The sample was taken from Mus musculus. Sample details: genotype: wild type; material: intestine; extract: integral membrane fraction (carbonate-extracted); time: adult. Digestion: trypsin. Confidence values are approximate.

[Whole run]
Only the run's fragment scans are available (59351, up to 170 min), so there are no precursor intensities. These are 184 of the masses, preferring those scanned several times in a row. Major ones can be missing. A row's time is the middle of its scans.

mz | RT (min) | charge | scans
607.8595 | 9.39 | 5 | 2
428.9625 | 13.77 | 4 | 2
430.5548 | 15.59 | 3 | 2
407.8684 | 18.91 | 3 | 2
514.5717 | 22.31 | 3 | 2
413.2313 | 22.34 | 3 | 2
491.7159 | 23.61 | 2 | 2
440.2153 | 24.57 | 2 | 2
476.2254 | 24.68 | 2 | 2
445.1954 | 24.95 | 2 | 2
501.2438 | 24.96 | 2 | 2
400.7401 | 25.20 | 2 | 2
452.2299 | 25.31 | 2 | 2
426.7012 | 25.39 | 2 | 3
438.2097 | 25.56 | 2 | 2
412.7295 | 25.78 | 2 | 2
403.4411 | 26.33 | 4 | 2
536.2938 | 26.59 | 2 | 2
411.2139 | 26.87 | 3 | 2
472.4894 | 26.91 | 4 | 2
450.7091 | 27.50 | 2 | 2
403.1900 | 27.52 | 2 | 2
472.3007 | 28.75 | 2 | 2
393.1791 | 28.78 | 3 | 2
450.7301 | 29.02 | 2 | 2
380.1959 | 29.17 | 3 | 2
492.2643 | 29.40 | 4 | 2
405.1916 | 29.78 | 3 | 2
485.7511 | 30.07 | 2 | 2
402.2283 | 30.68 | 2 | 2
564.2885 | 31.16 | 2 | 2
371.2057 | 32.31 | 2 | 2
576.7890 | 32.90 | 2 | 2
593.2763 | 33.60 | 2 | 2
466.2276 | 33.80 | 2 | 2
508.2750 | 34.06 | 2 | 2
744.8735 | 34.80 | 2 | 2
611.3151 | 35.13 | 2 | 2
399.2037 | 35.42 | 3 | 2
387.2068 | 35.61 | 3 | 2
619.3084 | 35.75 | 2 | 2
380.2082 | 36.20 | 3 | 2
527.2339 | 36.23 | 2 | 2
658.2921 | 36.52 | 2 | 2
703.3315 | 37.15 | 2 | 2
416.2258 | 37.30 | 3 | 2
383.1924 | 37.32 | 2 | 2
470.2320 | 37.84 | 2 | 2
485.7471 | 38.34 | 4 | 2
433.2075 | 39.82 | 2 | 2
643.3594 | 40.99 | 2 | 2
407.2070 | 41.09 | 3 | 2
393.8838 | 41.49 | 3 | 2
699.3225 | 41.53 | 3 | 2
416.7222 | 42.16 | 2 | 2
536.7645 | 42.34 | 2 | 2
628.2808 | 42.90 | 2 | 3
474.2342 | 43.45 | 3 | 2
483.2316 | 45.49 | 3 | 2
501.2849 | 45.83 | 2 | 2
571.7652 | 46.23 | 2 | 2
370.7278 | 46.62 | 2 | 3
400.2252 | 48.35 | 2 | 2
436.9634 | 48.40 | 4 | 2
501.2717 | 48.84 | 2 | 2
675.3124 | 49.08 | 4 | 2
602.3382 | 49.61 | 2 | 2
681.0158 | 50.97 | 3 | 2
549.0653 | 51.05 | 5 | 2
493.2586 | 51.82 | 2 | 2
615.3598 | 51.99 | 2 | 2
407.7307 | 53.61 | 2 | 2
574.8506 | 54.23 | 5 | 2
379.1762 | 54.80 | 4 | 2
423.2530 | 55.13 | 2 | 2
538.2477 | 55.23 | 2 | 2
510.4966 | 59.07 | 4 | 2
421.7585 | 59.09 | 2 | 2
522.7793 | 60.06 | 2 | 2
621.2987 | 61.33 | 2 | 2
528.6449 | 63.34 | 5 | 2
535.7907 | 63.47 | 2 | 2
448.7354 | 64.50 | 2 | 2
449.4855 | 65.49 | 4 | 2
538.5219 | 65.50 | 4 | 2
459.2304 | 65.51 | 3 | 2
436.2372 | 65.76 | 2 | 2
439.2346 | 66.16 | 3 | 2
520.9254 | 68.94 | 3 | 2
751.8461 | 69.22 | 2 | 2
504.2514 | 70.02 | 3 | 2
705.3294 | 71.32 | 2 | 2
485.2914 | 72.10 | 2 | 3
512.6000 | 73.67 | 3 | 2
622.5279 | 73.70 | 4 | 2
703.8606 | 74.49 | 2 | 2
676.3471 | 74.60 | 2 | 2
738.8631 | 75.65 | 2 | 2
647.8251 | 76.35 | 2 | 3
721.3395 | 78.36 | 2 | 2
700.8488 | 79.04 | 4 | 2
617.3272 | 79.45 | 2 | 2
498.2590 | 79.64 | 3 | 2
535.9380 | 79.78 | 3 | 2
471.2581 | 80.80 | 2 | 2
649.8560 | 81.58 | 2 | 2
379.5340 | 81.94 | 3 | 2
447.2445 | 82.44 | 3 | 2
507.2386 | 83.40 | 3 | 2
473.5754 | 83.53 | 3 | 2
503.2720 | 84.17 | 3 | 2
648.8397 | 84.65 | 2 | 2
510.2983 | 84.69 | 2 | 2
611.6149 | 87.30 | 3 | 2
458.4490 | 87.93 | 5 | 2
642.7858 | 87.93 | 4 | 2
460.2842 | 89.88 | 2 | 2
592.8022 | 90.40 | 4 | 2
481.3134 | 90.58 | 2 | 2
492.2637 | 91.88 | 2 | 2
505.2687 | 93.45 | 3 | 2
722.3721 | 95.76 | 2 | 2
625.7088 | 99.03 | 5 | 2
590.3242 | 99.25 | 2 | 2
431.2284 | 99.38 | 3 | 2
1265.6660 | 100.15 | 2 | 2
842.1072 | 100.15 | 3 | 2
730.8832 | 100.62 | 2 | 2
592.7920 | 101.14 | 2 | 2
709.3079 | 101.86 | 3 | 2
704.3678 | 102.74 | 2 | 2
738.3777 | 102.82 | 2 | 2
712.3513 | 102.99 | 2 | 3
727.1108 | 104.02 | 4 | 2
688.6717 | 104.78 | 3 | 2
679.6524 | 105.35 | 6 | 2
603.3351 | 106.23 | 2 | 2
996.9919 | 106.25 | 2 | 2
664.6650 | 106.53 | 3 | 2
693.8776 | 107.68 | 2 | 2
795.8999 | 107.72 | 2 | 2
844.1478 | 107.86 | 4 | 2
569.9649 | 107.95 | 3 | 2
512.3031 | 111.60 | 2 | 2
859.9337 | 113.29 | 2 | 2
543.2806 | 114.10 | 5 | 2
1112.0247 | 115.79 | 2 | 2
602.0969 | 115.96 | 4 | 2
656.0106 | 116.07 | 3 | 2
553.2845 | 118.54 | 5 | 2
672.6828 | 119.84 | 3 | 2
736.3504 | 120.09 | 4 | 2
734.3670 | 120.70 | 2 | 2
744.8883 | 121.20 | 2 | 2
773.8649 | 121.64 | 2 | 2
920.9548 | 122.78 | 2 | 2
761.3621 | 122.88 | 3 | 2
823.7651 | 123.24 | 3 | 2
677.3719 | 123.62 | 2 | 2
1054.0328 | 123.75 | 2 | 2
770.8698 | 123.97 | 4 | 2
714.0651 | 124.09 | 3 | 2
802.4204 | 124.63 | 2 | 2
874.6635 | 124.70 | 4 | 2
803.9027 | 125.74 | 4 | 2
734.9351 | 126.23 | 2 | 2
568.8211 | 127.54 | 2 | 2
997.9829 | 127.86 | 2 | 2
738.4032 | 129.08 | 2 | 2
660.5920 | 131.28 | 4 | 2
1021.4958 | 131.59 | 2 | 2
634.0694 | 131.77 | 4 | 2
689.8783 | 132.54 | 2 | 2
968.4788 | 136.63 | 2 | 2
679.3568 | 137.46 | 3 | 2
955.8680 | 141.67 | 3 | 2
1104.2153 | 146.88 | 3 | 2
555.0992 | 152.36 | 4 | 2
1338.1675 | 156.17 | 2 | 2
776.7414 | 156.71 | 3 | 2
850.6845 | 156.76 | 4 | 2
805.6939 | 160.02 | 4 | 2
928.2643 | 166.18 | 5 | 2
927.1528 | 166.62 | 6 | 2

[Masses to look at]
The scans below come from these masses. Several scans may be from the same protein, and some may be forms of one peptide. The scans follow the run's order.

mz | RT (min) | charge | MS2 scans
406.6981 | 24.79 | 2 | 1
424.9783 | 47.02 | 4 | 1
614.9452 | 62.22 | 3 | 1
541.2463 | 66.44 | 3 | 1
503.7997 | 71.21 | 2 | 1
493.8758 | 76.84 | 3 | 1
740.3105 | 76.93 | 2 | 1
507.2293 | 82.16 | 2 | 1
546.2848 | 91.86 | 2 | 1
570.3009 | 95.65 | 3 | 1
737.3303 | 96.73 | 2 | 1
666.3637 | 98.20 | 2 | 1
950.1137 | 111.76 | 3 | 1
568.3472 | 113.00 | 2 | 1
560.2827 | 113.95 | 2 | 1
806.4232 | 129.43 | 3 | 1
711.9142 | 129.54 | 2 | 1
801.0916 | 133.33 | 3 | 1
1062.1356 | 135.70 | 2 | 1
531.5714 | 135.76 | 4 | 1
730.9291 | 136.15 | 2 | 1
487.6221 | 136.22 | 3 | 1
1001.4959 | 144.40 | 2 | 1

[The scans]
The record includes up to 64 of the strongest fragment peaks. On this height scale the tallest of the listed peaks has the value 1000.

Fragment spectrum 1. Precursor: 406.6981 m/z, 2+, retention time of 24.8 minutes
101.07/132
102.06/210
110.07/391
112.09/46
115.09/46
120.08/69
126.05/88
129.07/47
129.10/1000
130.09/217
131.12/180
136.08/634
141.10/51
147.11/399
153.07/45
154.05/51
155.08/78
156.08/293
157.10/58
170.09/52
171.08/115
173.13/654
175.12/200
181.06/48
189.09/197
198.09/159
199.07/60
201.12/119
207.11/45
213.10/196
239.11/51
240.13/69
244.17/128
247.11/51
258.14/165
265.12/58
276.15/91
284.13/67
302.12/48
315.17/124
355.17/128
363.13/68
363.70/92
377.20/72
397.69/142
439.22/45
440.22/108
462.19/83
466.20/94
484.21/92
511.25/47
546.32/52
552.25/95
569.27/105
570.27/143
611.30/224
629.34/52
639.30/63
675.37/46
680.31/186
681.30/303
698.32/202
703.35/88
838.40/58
Sequence: unidentified

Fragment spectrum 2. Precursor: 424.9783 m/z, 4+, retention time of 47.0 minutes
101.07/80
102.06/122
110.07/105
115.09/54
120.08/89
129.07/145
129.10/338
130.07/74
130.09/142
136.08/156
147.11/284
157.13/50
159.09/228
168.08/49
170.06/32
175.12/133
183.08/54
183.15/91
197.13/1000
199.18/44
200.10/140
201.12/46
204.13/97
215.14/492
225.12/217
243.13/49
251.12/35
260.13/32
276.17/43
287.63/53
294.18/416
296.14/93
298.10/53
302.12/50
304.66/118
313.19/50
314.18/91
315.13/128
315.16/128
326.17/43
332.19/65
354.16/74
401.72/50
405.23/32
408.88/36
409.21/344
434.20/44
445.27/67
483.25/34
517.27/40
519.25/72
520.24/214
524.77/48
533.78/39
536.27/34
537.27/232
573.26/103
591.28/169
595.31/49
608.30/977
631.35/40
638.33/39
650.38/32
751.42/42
Sequence: SKHLAHQYTWIQGK
Confidence: secure, 99%
Source protein: ADP-ribosyl cyclase/cyclic ADP-ribose hydrolase 1 (Cd38, P56528)
Ion assignments:
101.07,imm(Q)
110.07,imm(H)
129.10,y1-H2O
130.09,y1-NH3
136.08,imm(Y)
147.11,y1
159.09,imm(W)
204.13,y2
314.18,y3-H2O
315.16,y3-NH3
332.19,y3
401.72,b7²⁺
445.27,y4
483.25,b8²⁺
524.77,b9-H2O²⁺
533.78,b9²⁺
631.35,y5

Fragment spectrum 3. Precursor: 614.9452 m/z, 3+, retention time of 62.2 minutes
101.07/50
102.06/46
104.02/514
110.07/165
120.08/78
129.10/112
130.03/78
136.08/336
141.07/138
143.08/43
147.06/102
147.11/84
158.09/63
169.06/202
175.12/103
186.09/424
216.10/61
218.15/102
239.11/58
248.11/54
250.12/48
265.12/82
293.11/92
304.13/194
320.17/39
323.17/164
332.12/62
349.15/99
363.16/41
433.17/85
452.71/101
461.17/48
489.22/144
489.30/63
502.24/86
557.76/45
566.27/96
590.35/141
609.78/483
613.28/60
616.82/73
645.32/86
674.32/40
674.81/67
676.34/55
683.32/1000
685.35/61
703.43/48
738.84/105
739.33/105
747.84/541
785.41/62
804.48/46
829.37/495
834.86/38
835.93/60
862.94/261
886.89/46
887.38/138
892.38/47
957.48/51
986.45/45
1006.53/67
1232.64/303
Sequence: ANYEFSQVSGDRPGC(+57.02)R
Confidence: secure, 99%
Source protein: ADP-ribosyl cyclase/cyclic ADP-ribose hydrolase 1 (Cd38, P56528)
Ion assignments:
101.07,imm(Q)
102.06,imm(E)
120.08,imm(F)
136.08,imm(Y)
158.09,a2
169.06,b2-NH3
175.12,y1
186.09,b2
216.10,int SQ
265.12,int YE-CO
293.11,int YE
323.17,y5²⁺
332.12,b3-NH3
349.15,b3
363.16,int FSQ
452.71,y8²⁺
461.17,b4-NH3
489.22,y4
502.24,y9²⁺
557.76,y10-NH3²⁺
566.27,y10²⁺
609.78,y11²⁺
645.32,y5
674.32,y12-H2O²⁺
674.81,y12-NH3²⁺
683.32,y12²⁺
738.84,y13-H2O²⁺
739.33,y13-NH3²⁺
747.84,y13²⁺
829.37,y14²⁺
834.86,b15²⁺
887.38,y8-NH3
986.45,y9-NH3

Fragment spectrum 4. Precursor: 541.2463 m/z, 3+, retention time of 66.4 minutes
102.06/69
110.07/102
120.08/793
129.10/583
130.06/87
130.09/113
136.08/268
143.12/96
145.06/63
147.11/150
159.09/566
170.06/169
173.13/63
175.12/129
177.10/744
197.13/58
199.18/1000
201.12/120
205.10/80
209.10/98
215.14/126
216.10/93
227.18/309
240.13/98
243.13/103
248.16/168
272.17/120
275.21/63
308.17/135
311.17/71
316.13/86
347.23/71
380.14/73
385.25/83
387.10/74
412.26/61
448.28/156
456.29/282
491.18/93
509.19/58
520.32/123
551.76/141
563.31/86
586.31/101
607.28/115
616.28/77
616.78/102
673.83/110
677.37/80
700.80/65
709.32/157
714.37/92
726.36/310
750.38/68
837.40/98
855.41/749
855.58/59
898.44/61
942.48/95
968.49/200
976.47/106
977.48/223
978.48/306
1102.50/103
Sequence: GFWEC(+57.02)DIQC(+71.04)HKK
Confidence: probable, 90%
Source protein: Cytochrome P450 3A13 (Cyp3a13, Q64464)
Ion assignments:
102.06,imm(E)
110.07,imm(H)
120.08,imm(F)
129.10,y1-H2O
130.09,y1-NH3
147.11,y1
159.09,imm(W)
177.10,a2
205.10,b2
275.21,y2
412.26,y3
551.76,y8²⁺
586.31,y4
607.28,y9-H2O²⁺
616.28,y9²⁺
700.80,y10-NH3²⁺
709.32,y10²⁺
714.37,y5
942.48,y7
1102.50,y8

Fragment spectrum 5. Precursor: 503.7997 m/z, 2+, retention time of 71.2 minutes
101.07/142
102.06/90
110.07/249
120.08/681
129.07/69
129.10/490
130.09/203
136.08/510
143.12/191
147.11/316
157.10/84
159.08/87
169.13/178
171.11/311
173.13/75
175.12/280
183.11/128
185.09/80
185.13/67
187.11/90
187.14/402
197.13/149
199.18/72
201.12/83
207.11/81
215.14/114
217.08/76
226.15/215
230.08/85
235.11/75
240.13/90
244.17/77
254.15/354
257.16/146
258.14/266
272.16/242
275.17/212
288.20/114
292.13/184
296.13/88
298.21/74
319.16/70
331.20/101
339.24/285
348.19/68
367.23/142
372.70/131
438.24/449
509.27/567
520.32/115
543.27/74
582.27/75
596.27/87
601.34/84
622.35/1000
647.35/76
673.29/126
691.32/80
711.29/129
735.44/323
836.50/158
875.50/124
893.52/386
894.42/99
Sequence: LGTILAYQK
Confidence: secure, 99%
Source protein: Cytochrome P450 3A13 (Cyp3a13, Q64464)
Ion assignments:
101.07,imm(Q)
129.10,y1-H2O
130.09,y1-NH3
136.08,imm(Y)
143.12,a2
147.11,y1
159.08,int GT
171.11,b2
185.13,int LA
187.14,int TI-CO
197.13,int TI-H2O
207.11,int AY-CO
215.14,int TI
235.11,int AY
244.17,a3
254.15,b3-H2O
257.16,y2-H2O
258.14,y2-NH3
272.16,b3
275.17,y2
292.13,int YQ
298.21,int ILA
348.19,int LAY
367.23,b4-H2O
438.24,y3
509.27,y4
622.35,y5
735.44,y6
875.50,y8-H2O

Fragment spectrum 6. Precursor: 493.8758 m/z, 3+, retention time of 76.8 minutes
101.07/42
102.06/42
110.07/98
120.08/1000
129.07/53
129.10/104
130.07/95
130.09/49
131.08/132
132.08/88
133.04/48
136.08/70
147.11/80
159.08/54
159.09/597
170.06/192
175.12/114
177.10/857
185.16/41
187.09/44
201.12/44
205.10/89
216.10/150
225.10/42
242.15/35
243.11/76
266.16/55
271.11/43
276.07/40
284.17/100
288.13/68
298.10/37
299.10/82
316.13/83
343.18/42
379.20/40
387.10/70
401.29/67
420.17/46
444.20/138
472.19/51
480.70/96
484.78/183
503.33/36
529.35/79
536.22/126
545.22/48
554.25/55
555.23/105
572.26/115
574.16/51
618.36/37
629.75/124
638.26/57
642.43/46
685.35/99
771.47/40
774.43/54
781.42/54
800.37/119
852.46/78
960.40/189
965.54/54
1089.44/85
Against scan 4, the neutral mass is about 142.11 Da lighter. Recurring here: scan 4's b2 and y1. Shifted by that mass, divided by the ion's charge: scan 4's y4 to 444.20 (y3 here), y5 to 572.26 (y4 here), y7 to 800.37 (y6 here), y8 to 960.40 (y7 here), y8²⁺ to 480.70 (y7²⁺ here).
Sequence: GFWEC(+57.02)DIQC(+57.02)HK
Confidence: secure, 99%
Source protein: Cytochrome P450 3A13 (Cyp3a13, Q64464)
Ion assignments:
101.07,imm(Q)
102.06,imm(E)
110.07,imm(H)
120.08,imm(F)
129.10,y1-H2O
130.09,y1-NH3
133.04,imm(C(cam))
147.11,y1
159.09,imm(W)
177.10,a2
187.09,b2-H2O
205.10,b2
242.15,int IQ
266.16,y2-H2O
276.07,int C(+57.02)D
284.17,y2
288.13,int WE-CO
298.10,int C(+57.02)H
316.13,int WE
343.18,y5²⁺
444.20,y3
472.19,y7-NH3²⁺
480.70,y7²⁺
536.22,y8-H2O²⁺
545.22,y8²⁺
554.25,y4-H2O
555.23,y4-NH3
572.26,y4
629.75,y9-NH3²⁺
638.26,y9²⁺
685.35,y5
800.37,y6
960.40,y7
1089.44,y8
Probably co-isolated: QSELQLLR/2 at m/z 493.78, with y1 175.12, y3 401.29, y4 529.35, y5 642.43, y6 771.47

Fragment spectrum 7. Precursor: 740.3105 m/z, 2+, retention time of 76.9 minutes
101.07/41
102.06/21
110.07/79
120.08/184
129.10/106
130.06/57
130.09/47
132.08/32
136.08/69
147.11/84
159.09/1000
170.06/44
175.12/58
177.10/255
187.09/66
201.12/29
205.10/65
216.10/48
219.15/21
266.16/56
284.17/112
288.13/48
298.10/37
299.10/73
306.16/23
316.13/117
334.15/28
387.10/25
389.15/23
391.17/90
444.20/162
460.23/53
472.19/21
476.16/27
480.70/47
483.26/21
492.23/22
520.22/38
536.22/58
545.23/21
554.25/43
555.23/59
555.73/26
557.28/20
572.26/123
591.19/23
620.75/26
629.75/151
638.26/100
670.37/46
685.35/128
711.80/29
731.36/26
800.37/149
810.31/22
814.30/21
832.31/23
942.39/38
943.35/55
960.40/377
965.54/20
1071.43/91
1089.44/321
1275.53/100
The same neutral mass as scan 6, in a different charge state and at about the same time. The peaks in common include scan 6's y4, y5, y6, y7, y7²⁺, y8, y8²⁺ and y9²⁺.
Sequence: GFWEC(+57.02)DIQC(+57.02)HK
Confidence: secure, 99%
Source protein: Cytochrome P450 3A13 (Cyp3a13, Q64464)
Ion assignments:
101.07,imm(Q)
102.06,imm(E)
110.07,imm(H)
120.08,imm(F)
129.10,y1-H2O
130.09,y1-NH3
147.11,y1
159.09,imm(W)
177.10,a2
187.09,b2-H2O
205.10,b2
266.16,y2-H2O
284.17,y2
288.13,int WE-CO
298.10,int C(+57.02)H
306.16,int FW-CO
316.13,int WE
334.15,int FW
389.15,int C(+57.02)DI
391.17,b3
444.20,y3
472.19,y7-NH3²⁺
476.16,int WEC(+57.02)
480.70,y7²⁺
492.23,a4
520.22,b4
536.22,y8-H2O²⁺
545.23,y8²⁺
554.25,y4-H2O
555.23,y4-NH3
572.26,y4
591.19,int WEC(+57.02)D
629.75,y9-NH3²⁺
638.26,y9²⁺
685.35,y5
711.80,y10²⁺
800.37,y6
942.39,y7-H2O
960.40,y7
1071.43,y8-H2O
1089.44,y8
1275.53,y9

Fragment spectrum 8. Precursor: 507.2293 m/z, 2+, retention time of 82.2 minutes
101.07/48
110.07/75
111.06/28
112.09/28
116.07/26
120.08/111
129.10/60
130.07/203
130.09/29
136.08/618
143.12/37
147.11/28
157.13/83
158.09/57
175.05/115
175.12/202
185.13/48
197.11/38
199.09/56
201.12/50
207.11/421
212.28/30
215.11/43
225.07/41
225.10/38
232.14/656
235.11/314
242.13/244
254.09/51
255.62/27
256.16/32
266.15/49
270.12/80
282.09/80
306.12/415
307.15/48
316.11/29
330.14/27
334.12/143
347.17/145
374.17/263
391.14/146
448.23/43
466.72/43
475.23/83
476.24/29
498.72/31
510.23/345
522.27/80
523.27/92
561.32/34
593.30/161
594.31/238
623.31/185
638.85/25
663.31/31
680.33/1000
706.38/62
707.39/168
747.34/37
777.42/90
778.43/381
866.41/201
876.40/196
Sequence: M(+15.99)WGLYDGR
Confidence: secure, 99%
Source protein: Cytochrome P450 3A13 (Cyp3a13, Q64464)
Ion assignments:
112.09,imm(R-NH3)
136.08,imm(Y)
158.09,y1-NH3
175.12,y1
215.11,y2-NH3
232.14,y2
255.62,y4²⁺
270.12,b2-CH4SO
306.12,a2
316.11,b2-H2O
330.14,y3-NH3
334.12,b2
347.17,y3
391.14,b3
475.23,parent-CH4SO²⁺
498.72,parent-NH3²⁺
510.23,y4
623.31,y5
663.31,y6-NH3
680.33,y6
866.41,y7

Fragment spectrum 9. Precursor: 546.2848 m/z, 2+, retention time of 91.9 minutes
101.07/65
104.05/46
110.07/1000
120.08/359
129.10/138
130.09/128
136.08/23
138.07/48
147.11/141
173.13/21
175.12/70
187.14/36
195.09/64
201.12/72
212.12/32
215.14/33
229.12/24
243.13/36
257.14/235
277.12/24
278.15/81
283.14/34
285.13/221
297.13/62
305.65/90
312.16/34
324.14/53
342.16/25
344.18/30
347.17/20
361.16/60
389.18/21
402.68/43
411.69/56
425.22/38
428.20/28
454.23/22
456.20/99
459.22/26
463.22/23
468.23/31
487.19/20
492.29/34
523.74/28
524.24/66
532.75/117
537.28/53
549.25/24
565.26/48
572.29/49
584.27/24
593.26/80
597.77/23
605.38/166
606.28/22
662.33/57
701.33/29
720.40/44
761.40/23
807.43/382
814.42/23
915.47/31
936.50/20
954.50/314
Sequence: HFSDIFLGR
Confidence: secure, 99%
Source protein: ADP-ribosyl cyclase/cyclic ADP-ribose hydrolase 1 (Cd38, P56528)
Ion assignments:
110.07,imm(H)
120.08,imm(F)
175.12,y1
201.12,int DI-CO
229.12,int DI
257.14,a2
285.13,b2
463.22,int FSDI
487.19,b4
492.29,y4
537.28,parent-H2O²⁺
605.38,y5
720.40,y6
807.43,y7
936.50,y8-H2O
954.50,y8
Probably co-isolated: HGFNHQTLEFFMK/3 at m/z 545.93, with y1 147.11, b2 195.09, y2 278.15, b3 342.16, y3 425.22, b4 456.20, y4 572.29, b5 593.26, y6 814.42, y7 915.47

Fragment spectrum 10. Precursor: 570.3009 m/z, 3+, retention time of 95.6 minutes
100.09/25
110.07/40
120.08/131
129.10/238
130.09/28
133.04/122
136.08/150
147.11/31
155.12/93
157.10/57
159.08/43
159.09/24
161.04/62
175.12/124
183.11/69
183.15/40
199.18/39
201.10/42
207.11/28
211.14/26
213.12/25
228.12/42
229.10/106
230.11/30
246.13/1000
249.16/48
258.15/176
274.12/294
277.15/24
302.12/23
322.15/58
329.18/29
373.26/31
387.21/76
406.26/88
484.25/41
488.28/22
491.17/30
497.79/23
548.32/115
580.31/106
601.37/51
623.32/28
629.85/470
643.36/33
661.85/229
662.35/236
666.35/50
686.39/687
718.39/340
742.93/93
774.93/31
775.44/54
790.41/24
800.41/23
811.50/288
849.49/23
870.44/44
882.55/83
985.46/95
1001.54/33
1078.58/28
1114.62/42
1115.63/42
Sequence: C(+57.02)LIYTQILRPEM(+15.99)R
Confidence: secure, 99%
Source protein: ADP-ribosyl cyclase/cyclic ADP-ribose hydrolase 1 (Cd38, P56528)
Ion assignments:
133.04,a1
136.08,imm(Y)
175.12,y1
230.11,int TQ
246.13,a2
249.16,int IY-CO
274.12,b2
277.15,int IY
322.15,y2
387.21,b3
484.25,y4-CH4SO
580.31,y9²⁺
629.85,b10²⁺
661.85,y10²⁺
662.35,y10²⁺ 13C
686.39,y11-CH4SO²⁺
718.39,y11²⁺
742.93,y12-CH4SO²⁺
774.93,y12²⁺
800.41,y6-NH3
Probably co-isolated: TGVAPIIDVVR/2 at m/z 570.34, with b2 159.08, b4 329.18, y3 373.26, y4 488.28, y7 811.50, y8 882.55

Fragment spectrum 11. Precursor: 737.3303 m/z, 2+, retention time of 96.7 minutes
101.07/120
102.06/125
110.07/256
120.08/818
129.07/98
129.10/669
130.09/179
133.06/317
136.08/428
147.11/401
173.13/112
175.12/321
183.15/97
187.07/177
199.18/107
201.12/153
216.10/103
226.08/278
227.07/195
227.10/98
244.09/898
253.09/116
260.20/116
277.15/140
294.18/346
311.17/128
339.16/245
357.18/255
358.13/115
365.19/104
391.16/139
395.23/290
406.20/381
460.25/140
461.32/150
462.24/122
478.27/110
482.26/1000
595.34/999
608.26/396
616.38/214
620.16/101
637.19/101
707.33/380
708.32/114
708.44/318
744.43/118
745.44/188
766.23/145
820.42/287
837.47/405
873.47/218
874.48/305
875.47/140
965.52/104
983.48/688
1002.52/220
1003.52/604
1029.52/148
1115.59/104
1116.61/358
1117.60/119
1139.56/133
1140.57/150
Sequence: DQNC(+47.98)QEILSTFK
Confidence: probable, 90%
Source protein: ADP-ribosyl cyclase/cyclic ADP-ribose hydrolase 1 (Cd38, P56528)
Ion assignments:
101.07,imm(Q)
102.06,imm(E)
120.08,imm(F)
129.10,y1-H2O
130.09,y1-NH3
147.11,y1
216.10,a2
226.08,b2-H2O
227.07,b2-NH3
244.09,b2
277.15,y2-NH3
294.18,y2
358.13,b3
395.23,y3
482.26,y4
595.34,y5
620.16,b5-NH3
637.19,b5
766.23,b6
837.47,y7

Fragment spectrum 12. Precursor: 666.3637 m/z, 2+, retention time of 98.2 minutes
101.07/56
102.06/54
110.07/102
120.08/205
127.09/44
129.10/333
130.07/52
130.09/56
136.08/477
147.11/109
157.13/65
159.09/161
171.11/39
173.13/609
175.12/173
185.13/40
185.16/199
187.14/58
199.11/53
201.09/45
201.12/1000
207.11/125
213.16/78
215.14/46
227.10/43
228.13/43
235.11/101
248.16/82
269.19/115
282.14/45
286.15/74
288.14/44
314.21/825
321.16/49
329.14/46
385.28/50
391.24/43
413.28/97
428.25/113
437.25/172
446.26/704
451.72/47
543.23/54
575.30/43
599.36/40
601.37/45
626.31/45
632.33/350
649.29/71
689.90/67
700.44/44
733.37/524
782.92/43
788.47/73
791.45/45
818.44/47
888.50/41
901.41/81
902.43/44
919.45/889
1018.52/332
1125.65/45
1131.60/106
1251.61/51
Sequence: SLLVWTGEPTTK
Confidence: secure, 99%
Source protein: ADP-ribosyl cyclase/cyclic ADP-ribose hydrolase 1 (Cd38, P56528)
Ion assignments:
102.06,imm(E)
129.10,y1-H2O
130.09,y1-NH3
147.11,y1
159.09,imm(W)
171.11,int PT-CO
173.13,a2
185.16,int LV-CO
199.11,int PT
201.12,b2
213.16,int LV
227.10,int EP
248.16,y2
286.15,int VW
288.14,int WT
314.21,b3
385.28,a4
413.28,b4
428.25,y4-H2O
446.26,y4
451.72,y8-NH3²⁺
575.30,y5
599.36,b5
632.33,y6
733.37,y7
902.43,y8-NH3
919.45,y8
1018.52,y9
1131.60,y10

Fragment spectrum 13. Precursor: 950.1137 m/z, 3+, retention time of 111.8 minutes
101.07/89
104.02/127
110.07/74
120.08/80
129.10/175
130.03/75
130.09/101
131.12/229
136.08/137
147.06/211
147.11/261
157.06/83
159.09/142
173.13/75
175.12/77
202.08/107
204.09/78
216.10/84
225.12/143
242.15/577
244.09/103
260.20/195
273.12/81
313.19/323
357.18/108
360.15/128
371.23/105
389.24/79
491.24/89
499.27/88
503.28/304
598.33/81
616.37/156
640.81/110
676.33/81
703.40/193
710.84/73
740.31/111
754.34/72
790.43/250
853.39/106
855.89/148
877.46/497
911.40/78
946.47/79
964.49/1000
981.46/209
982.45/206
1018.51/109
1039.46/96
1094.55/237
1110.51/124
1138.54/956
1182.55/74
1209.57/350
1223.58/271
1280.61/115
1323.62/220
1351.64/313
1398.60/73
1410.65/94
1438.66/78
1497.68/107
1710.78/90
Sequence: LQAWVMHDIEGASSNAC(+71.04)SSSSLNELK
Confidence: probable, 90%
Source protein: ADP-ribosyl cyclase/cyclic ADP-ribose hydrolase 1 (Cd38, P56528)
Ion assignments:
101.07,imm(Q)
110.07,imm(H)
129.10,y1-H2O
130.09,y1-NH3
147.11,y1
159.09,imm(W)
202.08,int SN
216.10,int GAS
225.12,b2-NH3
242.15,b2
244.09,int NE
260.20,y2
273.12,int SNA
313.19,b3
360.15,int ASSN
371.23,y3-H2O
389.24,y3
491.24,b8²⁺
499.27,b4
503.28,y4
616.37,y5
640.81,b11²⁺
676.33,b12²⁺
703.40,y6
710.84,b13-H2O²⁺
790.43,y7
855.89,b16²⁺
877.46,y8
964.49,y9
981.46,b8
1094.55,b9
1138.54,y10
1209.57,y11
1223.58,b10
1280.61,b11
1323.62,y12
1351.64,b12
1410.65,y13
1438.66,b13
1497.68,y14
1710.78,b16

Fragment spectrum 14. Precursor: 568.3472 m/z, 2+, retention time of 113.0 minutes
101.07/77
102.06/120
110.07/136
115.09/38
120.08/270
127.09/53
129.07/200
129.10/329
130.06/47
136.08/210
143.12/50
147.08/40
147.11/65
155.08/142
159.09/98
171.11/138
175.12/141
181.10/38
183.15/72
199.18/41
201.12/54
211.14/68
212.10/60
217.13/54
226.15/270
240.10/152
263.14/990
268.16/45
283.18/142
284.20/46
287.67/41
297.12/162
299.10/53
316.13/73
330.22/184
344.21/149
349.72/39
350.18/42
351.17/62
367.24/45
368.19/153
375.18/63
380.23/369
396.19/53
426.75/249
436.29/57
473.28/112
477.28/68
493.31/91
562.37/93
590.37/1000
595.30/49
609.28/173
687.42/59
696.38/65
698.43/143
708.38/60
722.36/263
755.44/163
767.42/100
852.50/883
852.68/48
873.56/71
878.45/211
Sequence: LGIPGPKPLPF
Confidence: secure, 99%
Source protein: Cytochrome P450 3A13 (Cyp3a13, Q64464)
Ion assignments:
120.08,imm(F)
143.12,a2
171.11,b2
263.14,y2
268.16,int GIP
283.18,int GPK
284.20,b3
349.72,y6²⁺
380.23,int PGPK
426.75,y8²⁺
436.29,int PKPL
473.28,y4
477.28,int PGPKP
590.37,int PGPKPL
698.43,y6
755.44,y7
852.50,y8
873.56,b9

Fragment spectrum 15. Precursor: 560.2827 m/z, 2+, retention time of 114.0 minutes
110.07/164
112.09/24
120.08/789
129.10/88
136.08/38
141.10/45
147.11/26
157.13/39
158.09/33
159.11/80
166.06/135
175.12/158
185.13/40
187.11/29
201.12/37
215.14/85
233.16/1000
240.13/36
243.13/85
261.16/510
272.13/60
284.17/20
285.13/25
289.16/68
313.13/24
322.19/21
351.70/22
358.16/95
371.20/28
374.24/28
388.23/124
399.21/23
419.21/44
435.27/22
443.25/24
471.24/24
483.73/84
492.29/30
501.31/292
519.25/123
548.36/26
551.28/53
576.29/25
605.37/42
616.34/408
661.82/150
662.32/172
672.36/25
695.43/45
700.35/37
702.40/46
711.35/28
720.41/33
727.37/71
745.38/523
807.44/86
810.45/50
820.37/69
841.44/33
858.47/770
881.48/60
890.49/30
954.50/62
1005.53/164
Compared with scan 9, the neutral mass is about 28.00 Da heavier. Shared peaks include scan 9's y1, y4, y5, y6, y7 and y8. Moved by the same mass: scan 9's b2 to 313.13.
Sequence: (+27.99)-HFSDIFLGR
Confidence: favoured, 70%
Source protein: ADP-ribosyl cyclase/cyclic ADP-ribose hydrolase 1 (Cd38, P56528), if the peptide is right
Ion assignments:
110.07,imm(H)
112.09,imm(R-NH3)
120.08,imm(F)
158.09,y1-NH3
166.06,b1
175.12,y1
285.13,a2
313.13,b2
351.70,y6-H2O²⁺
374.24,int IFL
492.29,y4
551.28,parent-H2O²⁺
605.37,y5
702.40,y6-H2O
720.41,y6
807.44,y7
954.50,y8

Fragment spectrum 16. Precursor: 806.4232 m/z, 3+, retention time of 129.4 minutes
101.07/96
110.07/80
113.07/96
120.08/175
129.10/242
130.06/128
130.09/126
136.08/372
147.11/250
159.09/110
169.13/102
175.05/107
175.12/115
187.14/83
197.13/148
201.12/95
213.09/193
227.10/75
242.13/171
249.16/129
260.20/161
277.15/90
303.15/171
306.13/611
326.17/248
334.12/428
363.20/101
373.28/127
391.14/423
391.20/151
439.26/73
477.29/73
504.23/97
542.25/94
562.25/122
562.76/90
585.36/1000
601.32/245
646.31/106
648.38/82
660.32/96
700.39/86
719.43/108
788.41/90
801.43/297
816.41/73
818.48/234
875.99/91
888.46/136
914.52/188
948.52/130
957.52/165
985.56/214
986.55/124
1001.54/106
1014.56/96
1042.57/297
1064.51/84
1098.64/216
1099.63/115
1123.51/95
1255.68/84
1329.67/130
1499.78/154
Compared with scan 8, the neutral mass is about 1403.80 Da heavier. Recurring here: scan 8's b2 and b3. Moved by the same mass, divided by the ion's charge: scan 8's y4²⁺ to 957.52 (y17²⁺ here).
Sequence: M(+15.99)WGLYDGRQPVLAITDPDIIK
Confidence: secure, 99%
Source protein: Cytochrome P450 3A13 (Cyp3a13, Q64464)
Ion assignments:
101.07,imm(Q)
129.10,y1-H2O
130.09,y1-NH3
136.08,imm(Y)
147.11,y1
159.09,imm(W)
169.13,int PV-CO
187.14,y3²⁺
197.13,int PV
213.09,int DP
249.16,int LY-CO
260.20,y2
277.15,int LY
306.13,a2
326.17,int PDI
334.12,b2
373.28,y3
391.14,b3
439.26,int PDII
504.23,b4
562.25,b9²⁺
585.36,y5
660.32,b11²⁺
700.39,y6
801.43,y7
818.48,y15²⁺
875.99,y16²⁺
914.52,y8
948.52,y17-H2O²⁺
957.52,y17²⁺
985.56,y9
1042.57,y19²⁺
1098.64,y10
1123.51,b9

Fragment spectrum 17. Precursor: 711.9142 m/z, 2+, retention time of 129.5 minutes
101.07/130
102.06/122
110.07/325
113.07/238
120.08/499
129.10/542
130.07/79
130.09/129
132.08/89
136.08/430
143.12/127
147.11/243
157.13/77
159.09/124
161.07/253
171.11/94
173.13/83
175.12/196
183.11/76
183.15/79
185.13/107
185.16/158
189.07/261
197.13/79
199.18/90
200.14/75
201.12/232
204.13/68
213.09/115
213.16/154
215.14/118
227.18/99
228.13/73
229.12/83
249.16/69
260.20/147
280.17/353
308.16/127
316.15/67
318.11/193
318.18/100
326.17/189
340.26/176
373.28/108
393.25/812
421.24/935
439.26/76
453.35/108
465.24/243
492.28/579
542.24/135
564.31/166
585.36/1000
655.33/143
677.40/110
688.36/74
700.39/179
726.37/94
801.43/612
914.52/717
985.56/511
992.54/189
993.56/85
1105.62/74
Relative to scan 16, this peptide measures about 994.43 Da lighter. Recurring here: that scan's y1, y2, y3, y5, y6, y7, y8 and y9.
Sequence: QPVLAITDPDIIK
Confidence: probable, 95%
Source protein: Cytochrome P450 3A13 (Cyp3a13, Q64464)
Ion assignments:
101.07,a1
129.10,y1-H2O
130.09,y1-NH3
147.11,y1
260.20,y2
308.16,b3-NH3
326.17,int PDI
373.28,y3
421.24,b4-NH3
439.26,int PDII
492.28,b5-NH3
585.36,y5
700.39,y6
801.43,y7
914.52,y8
985.56,y9
Probably co-isolated: GMELSDLIVFNGK/2 at m/z 711.87, with b2 189.07, y2 204.13, b3 318.11, y3 318.18, y4 465.24, y5 564.31, y6 677.40, y9 992.54

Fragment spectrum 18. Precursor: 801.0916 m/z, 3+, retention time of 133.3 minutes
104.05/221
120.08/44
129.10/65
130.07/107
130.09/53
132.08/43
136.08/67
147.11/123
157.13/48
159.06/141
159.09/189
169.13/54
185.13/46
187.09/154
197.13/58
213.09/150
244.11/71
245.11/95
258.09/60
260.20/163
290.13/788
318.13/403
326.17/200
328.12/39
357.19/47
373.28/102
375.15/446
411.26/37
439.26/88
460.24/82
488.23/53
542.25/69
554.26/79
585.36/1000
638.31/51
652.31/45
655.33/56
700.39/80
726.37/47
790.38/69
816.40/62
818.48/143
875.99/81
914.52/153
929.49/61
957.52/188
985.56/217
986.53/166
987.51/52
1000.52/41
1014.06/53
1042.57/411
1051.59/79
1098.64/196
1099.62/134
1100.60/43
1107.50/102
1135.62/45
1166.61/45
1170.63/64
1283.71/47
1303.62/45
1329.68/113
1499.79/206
Against scan 16, the neutral mass is about 15.99 Da lighter. Recurring here: scan 16's y6, y8, y9, y10, y15²⁺, y16²⁺, y17²⁺ and y19²⁺. Moved by the same mass, divided by the ion's charge: scan 16's b2 to 318.13, b3 to 375.15, b4 to 488.23, b9 to 1107.50, b9²⁺ to 554.26.
Sequence: MWGLYDGRQPVLAITDPDIIK
Confidence: secure, 99%
Source protein: Cytochrome P450 3A13 (Cyp3a13, Q64464)
Ion assignments:
104.05,imm(M)
129.10,y1-H2O
130.09,y1-NH3
136.08,imm(Y)
147.11,y1
157.13,int LA-CO
159.09,imm(W)
169.13,int PV-CO
185.13,int LA
197.13,int PV
213.09,int DP
244.11,int WG
260.20,y2
290.13,a2
318.13,b2
326.17,int PDI
328.12,int DPD
357.19,int WGL
373.28,y3
375.15,b3
439.26,int PDII
460.24,a4
488.23,b4
554.26,b9²⁺
585.36,y5
652.31,b11²⁺
700.39,y6
818.48,y15²⁺
875.99,y16²⁺
914.52,y8
957.52,y17²⁺
985.56,y9
1014.06,y18²⁺
1042.57,y19²⁺
1098.64,y10
1107.50,b9
1303.62,b11

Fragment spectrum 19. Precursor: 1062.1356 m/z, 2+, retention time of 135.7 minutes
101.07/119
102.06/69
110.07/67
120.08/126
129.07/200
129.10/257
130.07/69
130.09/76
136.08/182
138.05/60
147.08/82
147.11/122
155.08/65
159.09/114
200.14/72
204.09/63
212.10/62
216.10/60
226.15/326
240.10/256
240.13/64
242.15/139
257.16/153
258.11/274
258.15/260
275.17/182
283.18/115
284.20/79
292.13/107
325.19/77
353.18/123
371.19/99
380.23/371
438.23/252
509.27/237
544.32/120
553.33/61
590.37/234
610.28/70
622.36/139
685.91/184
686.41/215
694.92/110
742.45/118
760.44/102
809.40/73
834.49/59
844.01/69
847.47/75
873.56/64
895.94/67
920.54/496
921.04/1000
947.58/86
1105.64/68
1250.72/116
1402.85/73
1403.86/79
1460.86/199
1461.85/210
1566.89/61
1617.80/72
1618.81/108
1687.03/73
Against scan 14, this peptide measures about 987.58 Da heavier. Shared peaks include scan 14's b3 and b9. Shifted by that mass, divided by the ion's charge: that scan's y2 to 1250.72 (y11 here), y4 to 1460.86 (y13 here), y8²⁺ to 920.54 (y17²⁺ here).
Sequence: LGIPGPKPLPFLGTILAYQK
Confidence: probable, 90%
Source protein: Cytochrome P450 3A13 (Cyp3a13, Q64464)
Ion assignments:
101.07,imm(Q)
120.08,imm(F)
129.10,y1-H2O
130.09,y1-NH3
136.08,imm(Y)
147.11,y1
257.16,y2-H2O
258.15,y2-NH3
275.17,y2
283.18,int GPK
284.20,b3
325.19,int GIPG
380.23,int PGPK
438.23,y3
509.27,y4
590.37,int PGPKPL
622.36,y5
685.91,b14-H2O²⁺
686.41,b14-NH3²⁺
694.92,b14²⁺
742.45,b8-H2O
834.49,y15-H2O²⁺
873.56,b9
920.54,y17²⁺
921.04,y17²⁺ 13C
1250.72,y11
1460.86,y13
1461.85,y13 13C
Probably co-isolated: EQLQEFVQSHFQPVGQELQSWTPEDWKDSPQFLQK/4 at m/z 1061.77, with b2 258.11, b3 371.19, y6 760.44, y7 847.47, y13 1617.80

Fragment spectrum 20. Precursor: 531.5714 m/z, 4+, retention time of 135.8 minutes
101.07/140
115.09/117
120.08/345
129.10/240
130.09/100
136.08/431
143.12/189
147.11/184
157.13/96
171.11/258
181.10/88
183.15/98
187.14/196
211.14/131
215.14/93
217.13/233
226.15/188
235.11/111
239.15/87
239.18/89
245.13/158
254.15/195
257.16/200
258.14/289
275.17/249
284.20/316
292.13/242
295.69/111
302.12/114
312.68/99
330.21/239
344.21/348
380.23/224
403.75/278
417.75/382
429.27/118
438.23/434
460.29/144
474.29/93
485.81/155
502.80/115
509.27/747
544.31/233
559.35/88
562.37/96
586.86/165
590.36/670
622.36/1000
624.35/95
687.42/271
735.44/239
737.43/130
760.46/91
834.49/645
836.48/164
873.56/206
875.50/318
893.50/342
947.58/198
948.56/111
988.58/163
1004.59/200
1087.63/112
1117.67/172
The same neutral mass as scan 19, at another charge and at about the same time. The peaks in common include that scan's b3, b9, y1, y2, y3, y4 and y5.
Sequence: LGIPGPKPLPFLGTILAYQK
Confidence: secure, 99%
Source protein: Cytochrome P450 3A13 (Cyp3a13, Q64464)
Ion assignments:
101.07,imm(Q)
120.08,imm(F)
129.10,y1-H2O
130.09,y1-NH3
136.08,imm(Y)
143.12,a2
147.11,y1
171.11,b2
183.15,int IP-CO
187.14,int TI-CO
211.14,int IP
215.14,int TI
217.13,int PF-CO
226.15,int PK
235.11,int AY
245.13,int PF
257.16,y2-H2O
258.14,y2-NH3
275.17,y2
284.20,b3
292.13,int YQ
380.23,int PGPK
438.23,y3
485.81,b10²⁺
509.27,y4
559.35,b11²⁺
590.36,int PGPKPL
622.36,y5
735.44,y6
760.46,b8
834.49,y15-H2O²⁺
836.48,y7
873.56,b9
875.50,y8-H2O
893.50,y8
988.58,y9-H2O
1117.67,b11

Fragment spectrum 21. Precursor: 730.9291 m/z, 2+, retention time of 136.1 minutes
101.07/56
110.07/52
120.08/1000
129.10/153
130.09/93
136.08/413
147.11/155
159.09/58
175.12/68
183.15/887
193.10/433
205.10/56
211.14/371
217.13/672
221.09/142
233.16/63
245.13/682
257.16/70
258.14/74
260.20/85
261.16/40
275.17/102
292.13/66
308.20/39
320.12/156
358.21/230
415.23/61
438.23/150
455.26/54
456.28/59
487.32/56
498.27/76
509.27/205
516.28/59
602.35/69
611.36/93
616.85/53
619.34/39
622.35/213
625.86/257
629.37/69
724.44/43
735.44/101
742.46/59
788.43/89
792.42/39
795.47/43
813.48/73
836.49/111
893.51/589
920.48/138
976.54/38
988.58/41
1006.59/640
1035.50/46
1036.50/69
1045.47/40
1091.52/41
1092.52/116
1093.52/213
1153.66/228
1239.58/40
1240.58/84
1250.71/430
Against scan 5, this peptide measures about 454.26 Da heavier. Recurring here: that scan's y1, y2, y4, y5 and y6.
Sequence: PLPFLGTILAYQK
Confidence: secure, 99%
Source protein: Cytochrome P450 3A13 (Cyp3a13, Q64464)
Ion assignments:
101.07,imm(Q)
120.08,imm(F)
129.10,y1-H2O
130.09,y1-NH3
136.08,imm(Y)
147.11,y1
183.15,a2
211.14,b2
217.13,int PF-CO
233.16,int FL-CO
245.13,int PF
257.16,y2-H2O
258.14,y2-NH3
261.16,int FL
275.17,y2
292.13,int YQ
308.20,b3
358.21,int LPF
415.23,int PFLG
455.26,b4
509.27,y4
516.28,int PFLGT
616.85,y11-H2O²⁺
622.35,y5
625.86,y11²⁺
735.44,y6
836.49,y7
893.51,y8
988.58,y9-H2O
1006.59,y9
1153.66,y10
1250.71,y11

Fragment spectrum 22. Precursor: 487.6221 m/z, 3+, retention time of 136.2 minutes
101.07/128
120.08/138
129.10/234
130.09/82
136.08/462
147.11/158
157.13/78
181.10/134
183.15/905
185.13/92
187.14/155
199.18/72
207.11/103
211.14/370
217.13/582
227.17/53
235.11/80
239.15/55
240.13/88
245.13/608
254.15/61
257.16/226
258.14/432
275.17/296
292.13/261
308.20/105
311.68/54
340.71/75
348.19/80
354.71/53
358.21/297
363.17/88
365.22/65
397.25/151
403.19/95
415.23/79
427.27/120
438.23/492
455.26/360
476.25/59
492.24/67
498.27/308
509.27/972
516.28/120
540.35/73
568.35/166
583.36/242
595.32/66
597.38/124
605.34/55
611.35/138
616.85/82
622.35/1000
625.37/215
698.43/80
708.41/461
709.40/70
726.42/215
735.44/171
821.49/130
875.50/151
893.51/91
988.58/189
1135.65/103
Same neutral mass as scan 21, in a different charge state and at about the same time. Shared peaks include that scan's b3, b4, y1, y2, y4, y5, y6 and y8.
Sequence: PLPFLGTILAYQK
Confidence: secure, 99%
Source protein: Cytochrome P450 3A13 (Cyp3a13, Q64464)
Ion assignments:
101.07,imm(Q)
120.08,imm(F)
129.10,y1-H2O
130.09,y1-NH3
136.08,imm(Y)
147.11,y1
157.13,int LA-CO
183.15,a2
185.13,int LA
199.18,int IL-CO
207.11,int AY-CO
211.14,b2
217.13,int PF-CO
227.17,int IL
235.11,int AY
245.13,int PF
257.16,y2-H2O
258.14,y2-NH3
275.17,y2
292.13,int YQ
308.20,b3
311.68,y5²⁺
348.19,int LAY
358.21,int LPF
363.17,int AYQ
415.23,int PFLG
427.27,a4
438.23,y3
455.26,b4
476.25,int LAYQ
492.24,y4-NH3
509.27,y4
516.28,int PFLGT
540.35,a5
568.35,b5
616.85,y11-H2O²⁺
622.35,y5
625.37,b6
698.43,a7
708.41,b7-H2O
726.42,b7
735.44,y6
821.49,b8-H2O
875.50,y8-H2O
893.51,y8
988.58,y9-H2O
1135.65,y10-H2O

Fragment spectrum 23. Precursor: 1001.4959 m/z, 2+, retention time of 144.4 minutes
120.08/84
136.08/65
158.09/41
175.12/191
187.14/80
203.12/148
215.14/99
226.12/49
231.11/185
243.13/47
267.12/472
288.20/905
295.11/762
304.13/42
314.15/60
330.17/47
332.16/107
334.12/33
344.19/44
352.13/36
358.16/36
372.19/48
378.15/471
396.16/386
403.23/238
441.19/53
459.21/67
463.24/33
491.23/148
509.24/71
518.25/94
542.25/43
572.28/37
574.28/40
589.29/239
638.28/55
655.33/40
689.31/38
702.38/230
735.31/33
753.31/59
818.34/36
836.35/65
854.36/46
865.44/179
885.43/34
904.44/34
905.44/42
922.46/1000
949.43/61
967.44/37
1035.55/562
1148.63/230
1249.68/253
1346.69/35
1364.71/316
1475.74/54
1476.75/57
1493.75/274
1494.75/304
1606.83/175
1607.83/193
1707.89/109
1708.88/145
Sequence: M(+15.99)FTLEDTLLGYIADDLR
Confidence: secure, 99%
Source protein: ADP-ribosyl cyclase/cyclic ADP-ribose hydrolase 1 (Cd38, P56528)
Ion assignments:
120.08,imm(F)
136.08,imm(Y)
158.09,y1-NH3
175.12,y1
187.14,int TL-CO
215.14,int TL
231.11,b2-CH4SO
243.13,int LE
267.12,a2
288.20,y2
295.11,b2
330.17,int DTL
332.16,b3-CH4SO
358.16,int LED
378.15,b3-H2O
396.16,b3
403.23,y3
459.21,int TLED
491.23,b4-H2O
509.24,b4
518.25,y4
589.29,y5
638.28,b5
689.31,b6-CH4SO
702.38,y6
735.31,b6-H2O
753.31,b6
836.35,b7-H2O
854.36,b7
865.44,y7
905.44,y8-NH3
922.46,y8
949.43,b8-H2O
967.44,b8
1035.55,y9
1148.63,y10
1249.68,y11
1346.69,y12-H2O
1364.71,y12
1475.74,y13-H2O
1476.75,y13-H2O 13C
1493.75,y13
1494.75,y13 13C
1606.83,y14
1607.83,y14 13C
1707.89,y15

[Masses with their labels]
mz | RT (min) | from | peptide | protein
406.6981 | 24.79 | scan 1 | not assigned | -
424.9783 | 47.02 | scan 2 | SKHLAHQYTWIQGK | Cd38
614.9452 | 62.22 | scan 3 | ANYEFSQVSGDRPGC(+57.02)R | Cd38
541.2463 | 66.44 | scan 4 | GFWEC(+57.02)DIQC(+71.04)HKK | Cyp3a13
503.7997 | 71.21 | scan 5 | LGTILAYQK | Cyp3a13
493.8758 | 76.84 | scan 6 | GFWEC(+57.02)DIQC(+57.02)HK | Cyp3a13
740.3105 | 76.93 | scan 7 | GFWEC(+57.02)DIQC(+57.02)HK | Cyp3a13
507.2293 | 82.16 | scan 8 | M(+15.99)WGLYDGR | Cyp3a13
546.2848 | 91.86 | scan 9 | HFSDIFLGR | Cd38
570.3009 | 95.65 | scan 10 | C(+57.02)LIYTQILRPEM(+15.99)R | Cd38
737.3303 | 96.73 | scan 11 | DQNC(+47.98)QEILSTFK | Cd38
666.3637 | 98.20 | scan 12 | SLLVWTGEPTTK | Cd38
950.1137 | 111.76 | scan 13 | LQAWVMHDIEGASSNAC(+71.04)SSSSLNELK | Cd38
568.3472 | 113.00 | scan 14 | LGIPGPKPLPF | Cyp3a13
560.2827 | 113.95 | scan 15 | (+27.99)-HFSDIFLGR (uncertain) | Cd38, if the peptide is right
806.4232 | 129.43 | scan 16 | M(+15.99)WGLYDGRQPVLAITDPDIIK | Cyp3a13
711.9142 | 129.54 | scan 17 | QPVLAITDPDIIK | Cyp3a13
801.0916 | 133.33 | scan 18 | MWGLYDGRQPVLAITDPDIIK | Cyp3a13
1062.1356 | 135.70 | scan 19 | LGIPGPKPLPFLGTILAYQK | Cyp3a13
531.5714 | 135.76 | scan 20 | LGIPGPKPLPFLGTILAYQK | Cyp3a13
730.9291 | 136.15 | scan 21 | PLPFLGTILAYQK | Cyp3a13
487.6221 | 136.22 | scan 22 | PLPFLGTILAYQK | Cyp3a13
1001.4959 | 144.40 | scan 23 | M(+15.99)FTLEDTLLGYIADDLR | Cd38

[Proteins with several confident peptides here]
- Scans 2, 3, 9, 10, 11, 12, 13 and 23: 8 peptides of ADP-ribosyl cyclase/cyclic ADP-ribose hydrolase 1 (Cd38, P56528). These scans cover residues 2-17, 49-94, 132-162 and 242-267 of its 304 residues. Scan 15 may belong here too.
- Scans 4, 5, 6, 7, 8, 14, 16, 17, 18, 19, 20, 21 and 22: 9 peptides of Cytochrome P450 3A13 (Cyp3a13, Q64464). These scans cover residues 36-67 and 71-91 of its 503 residues.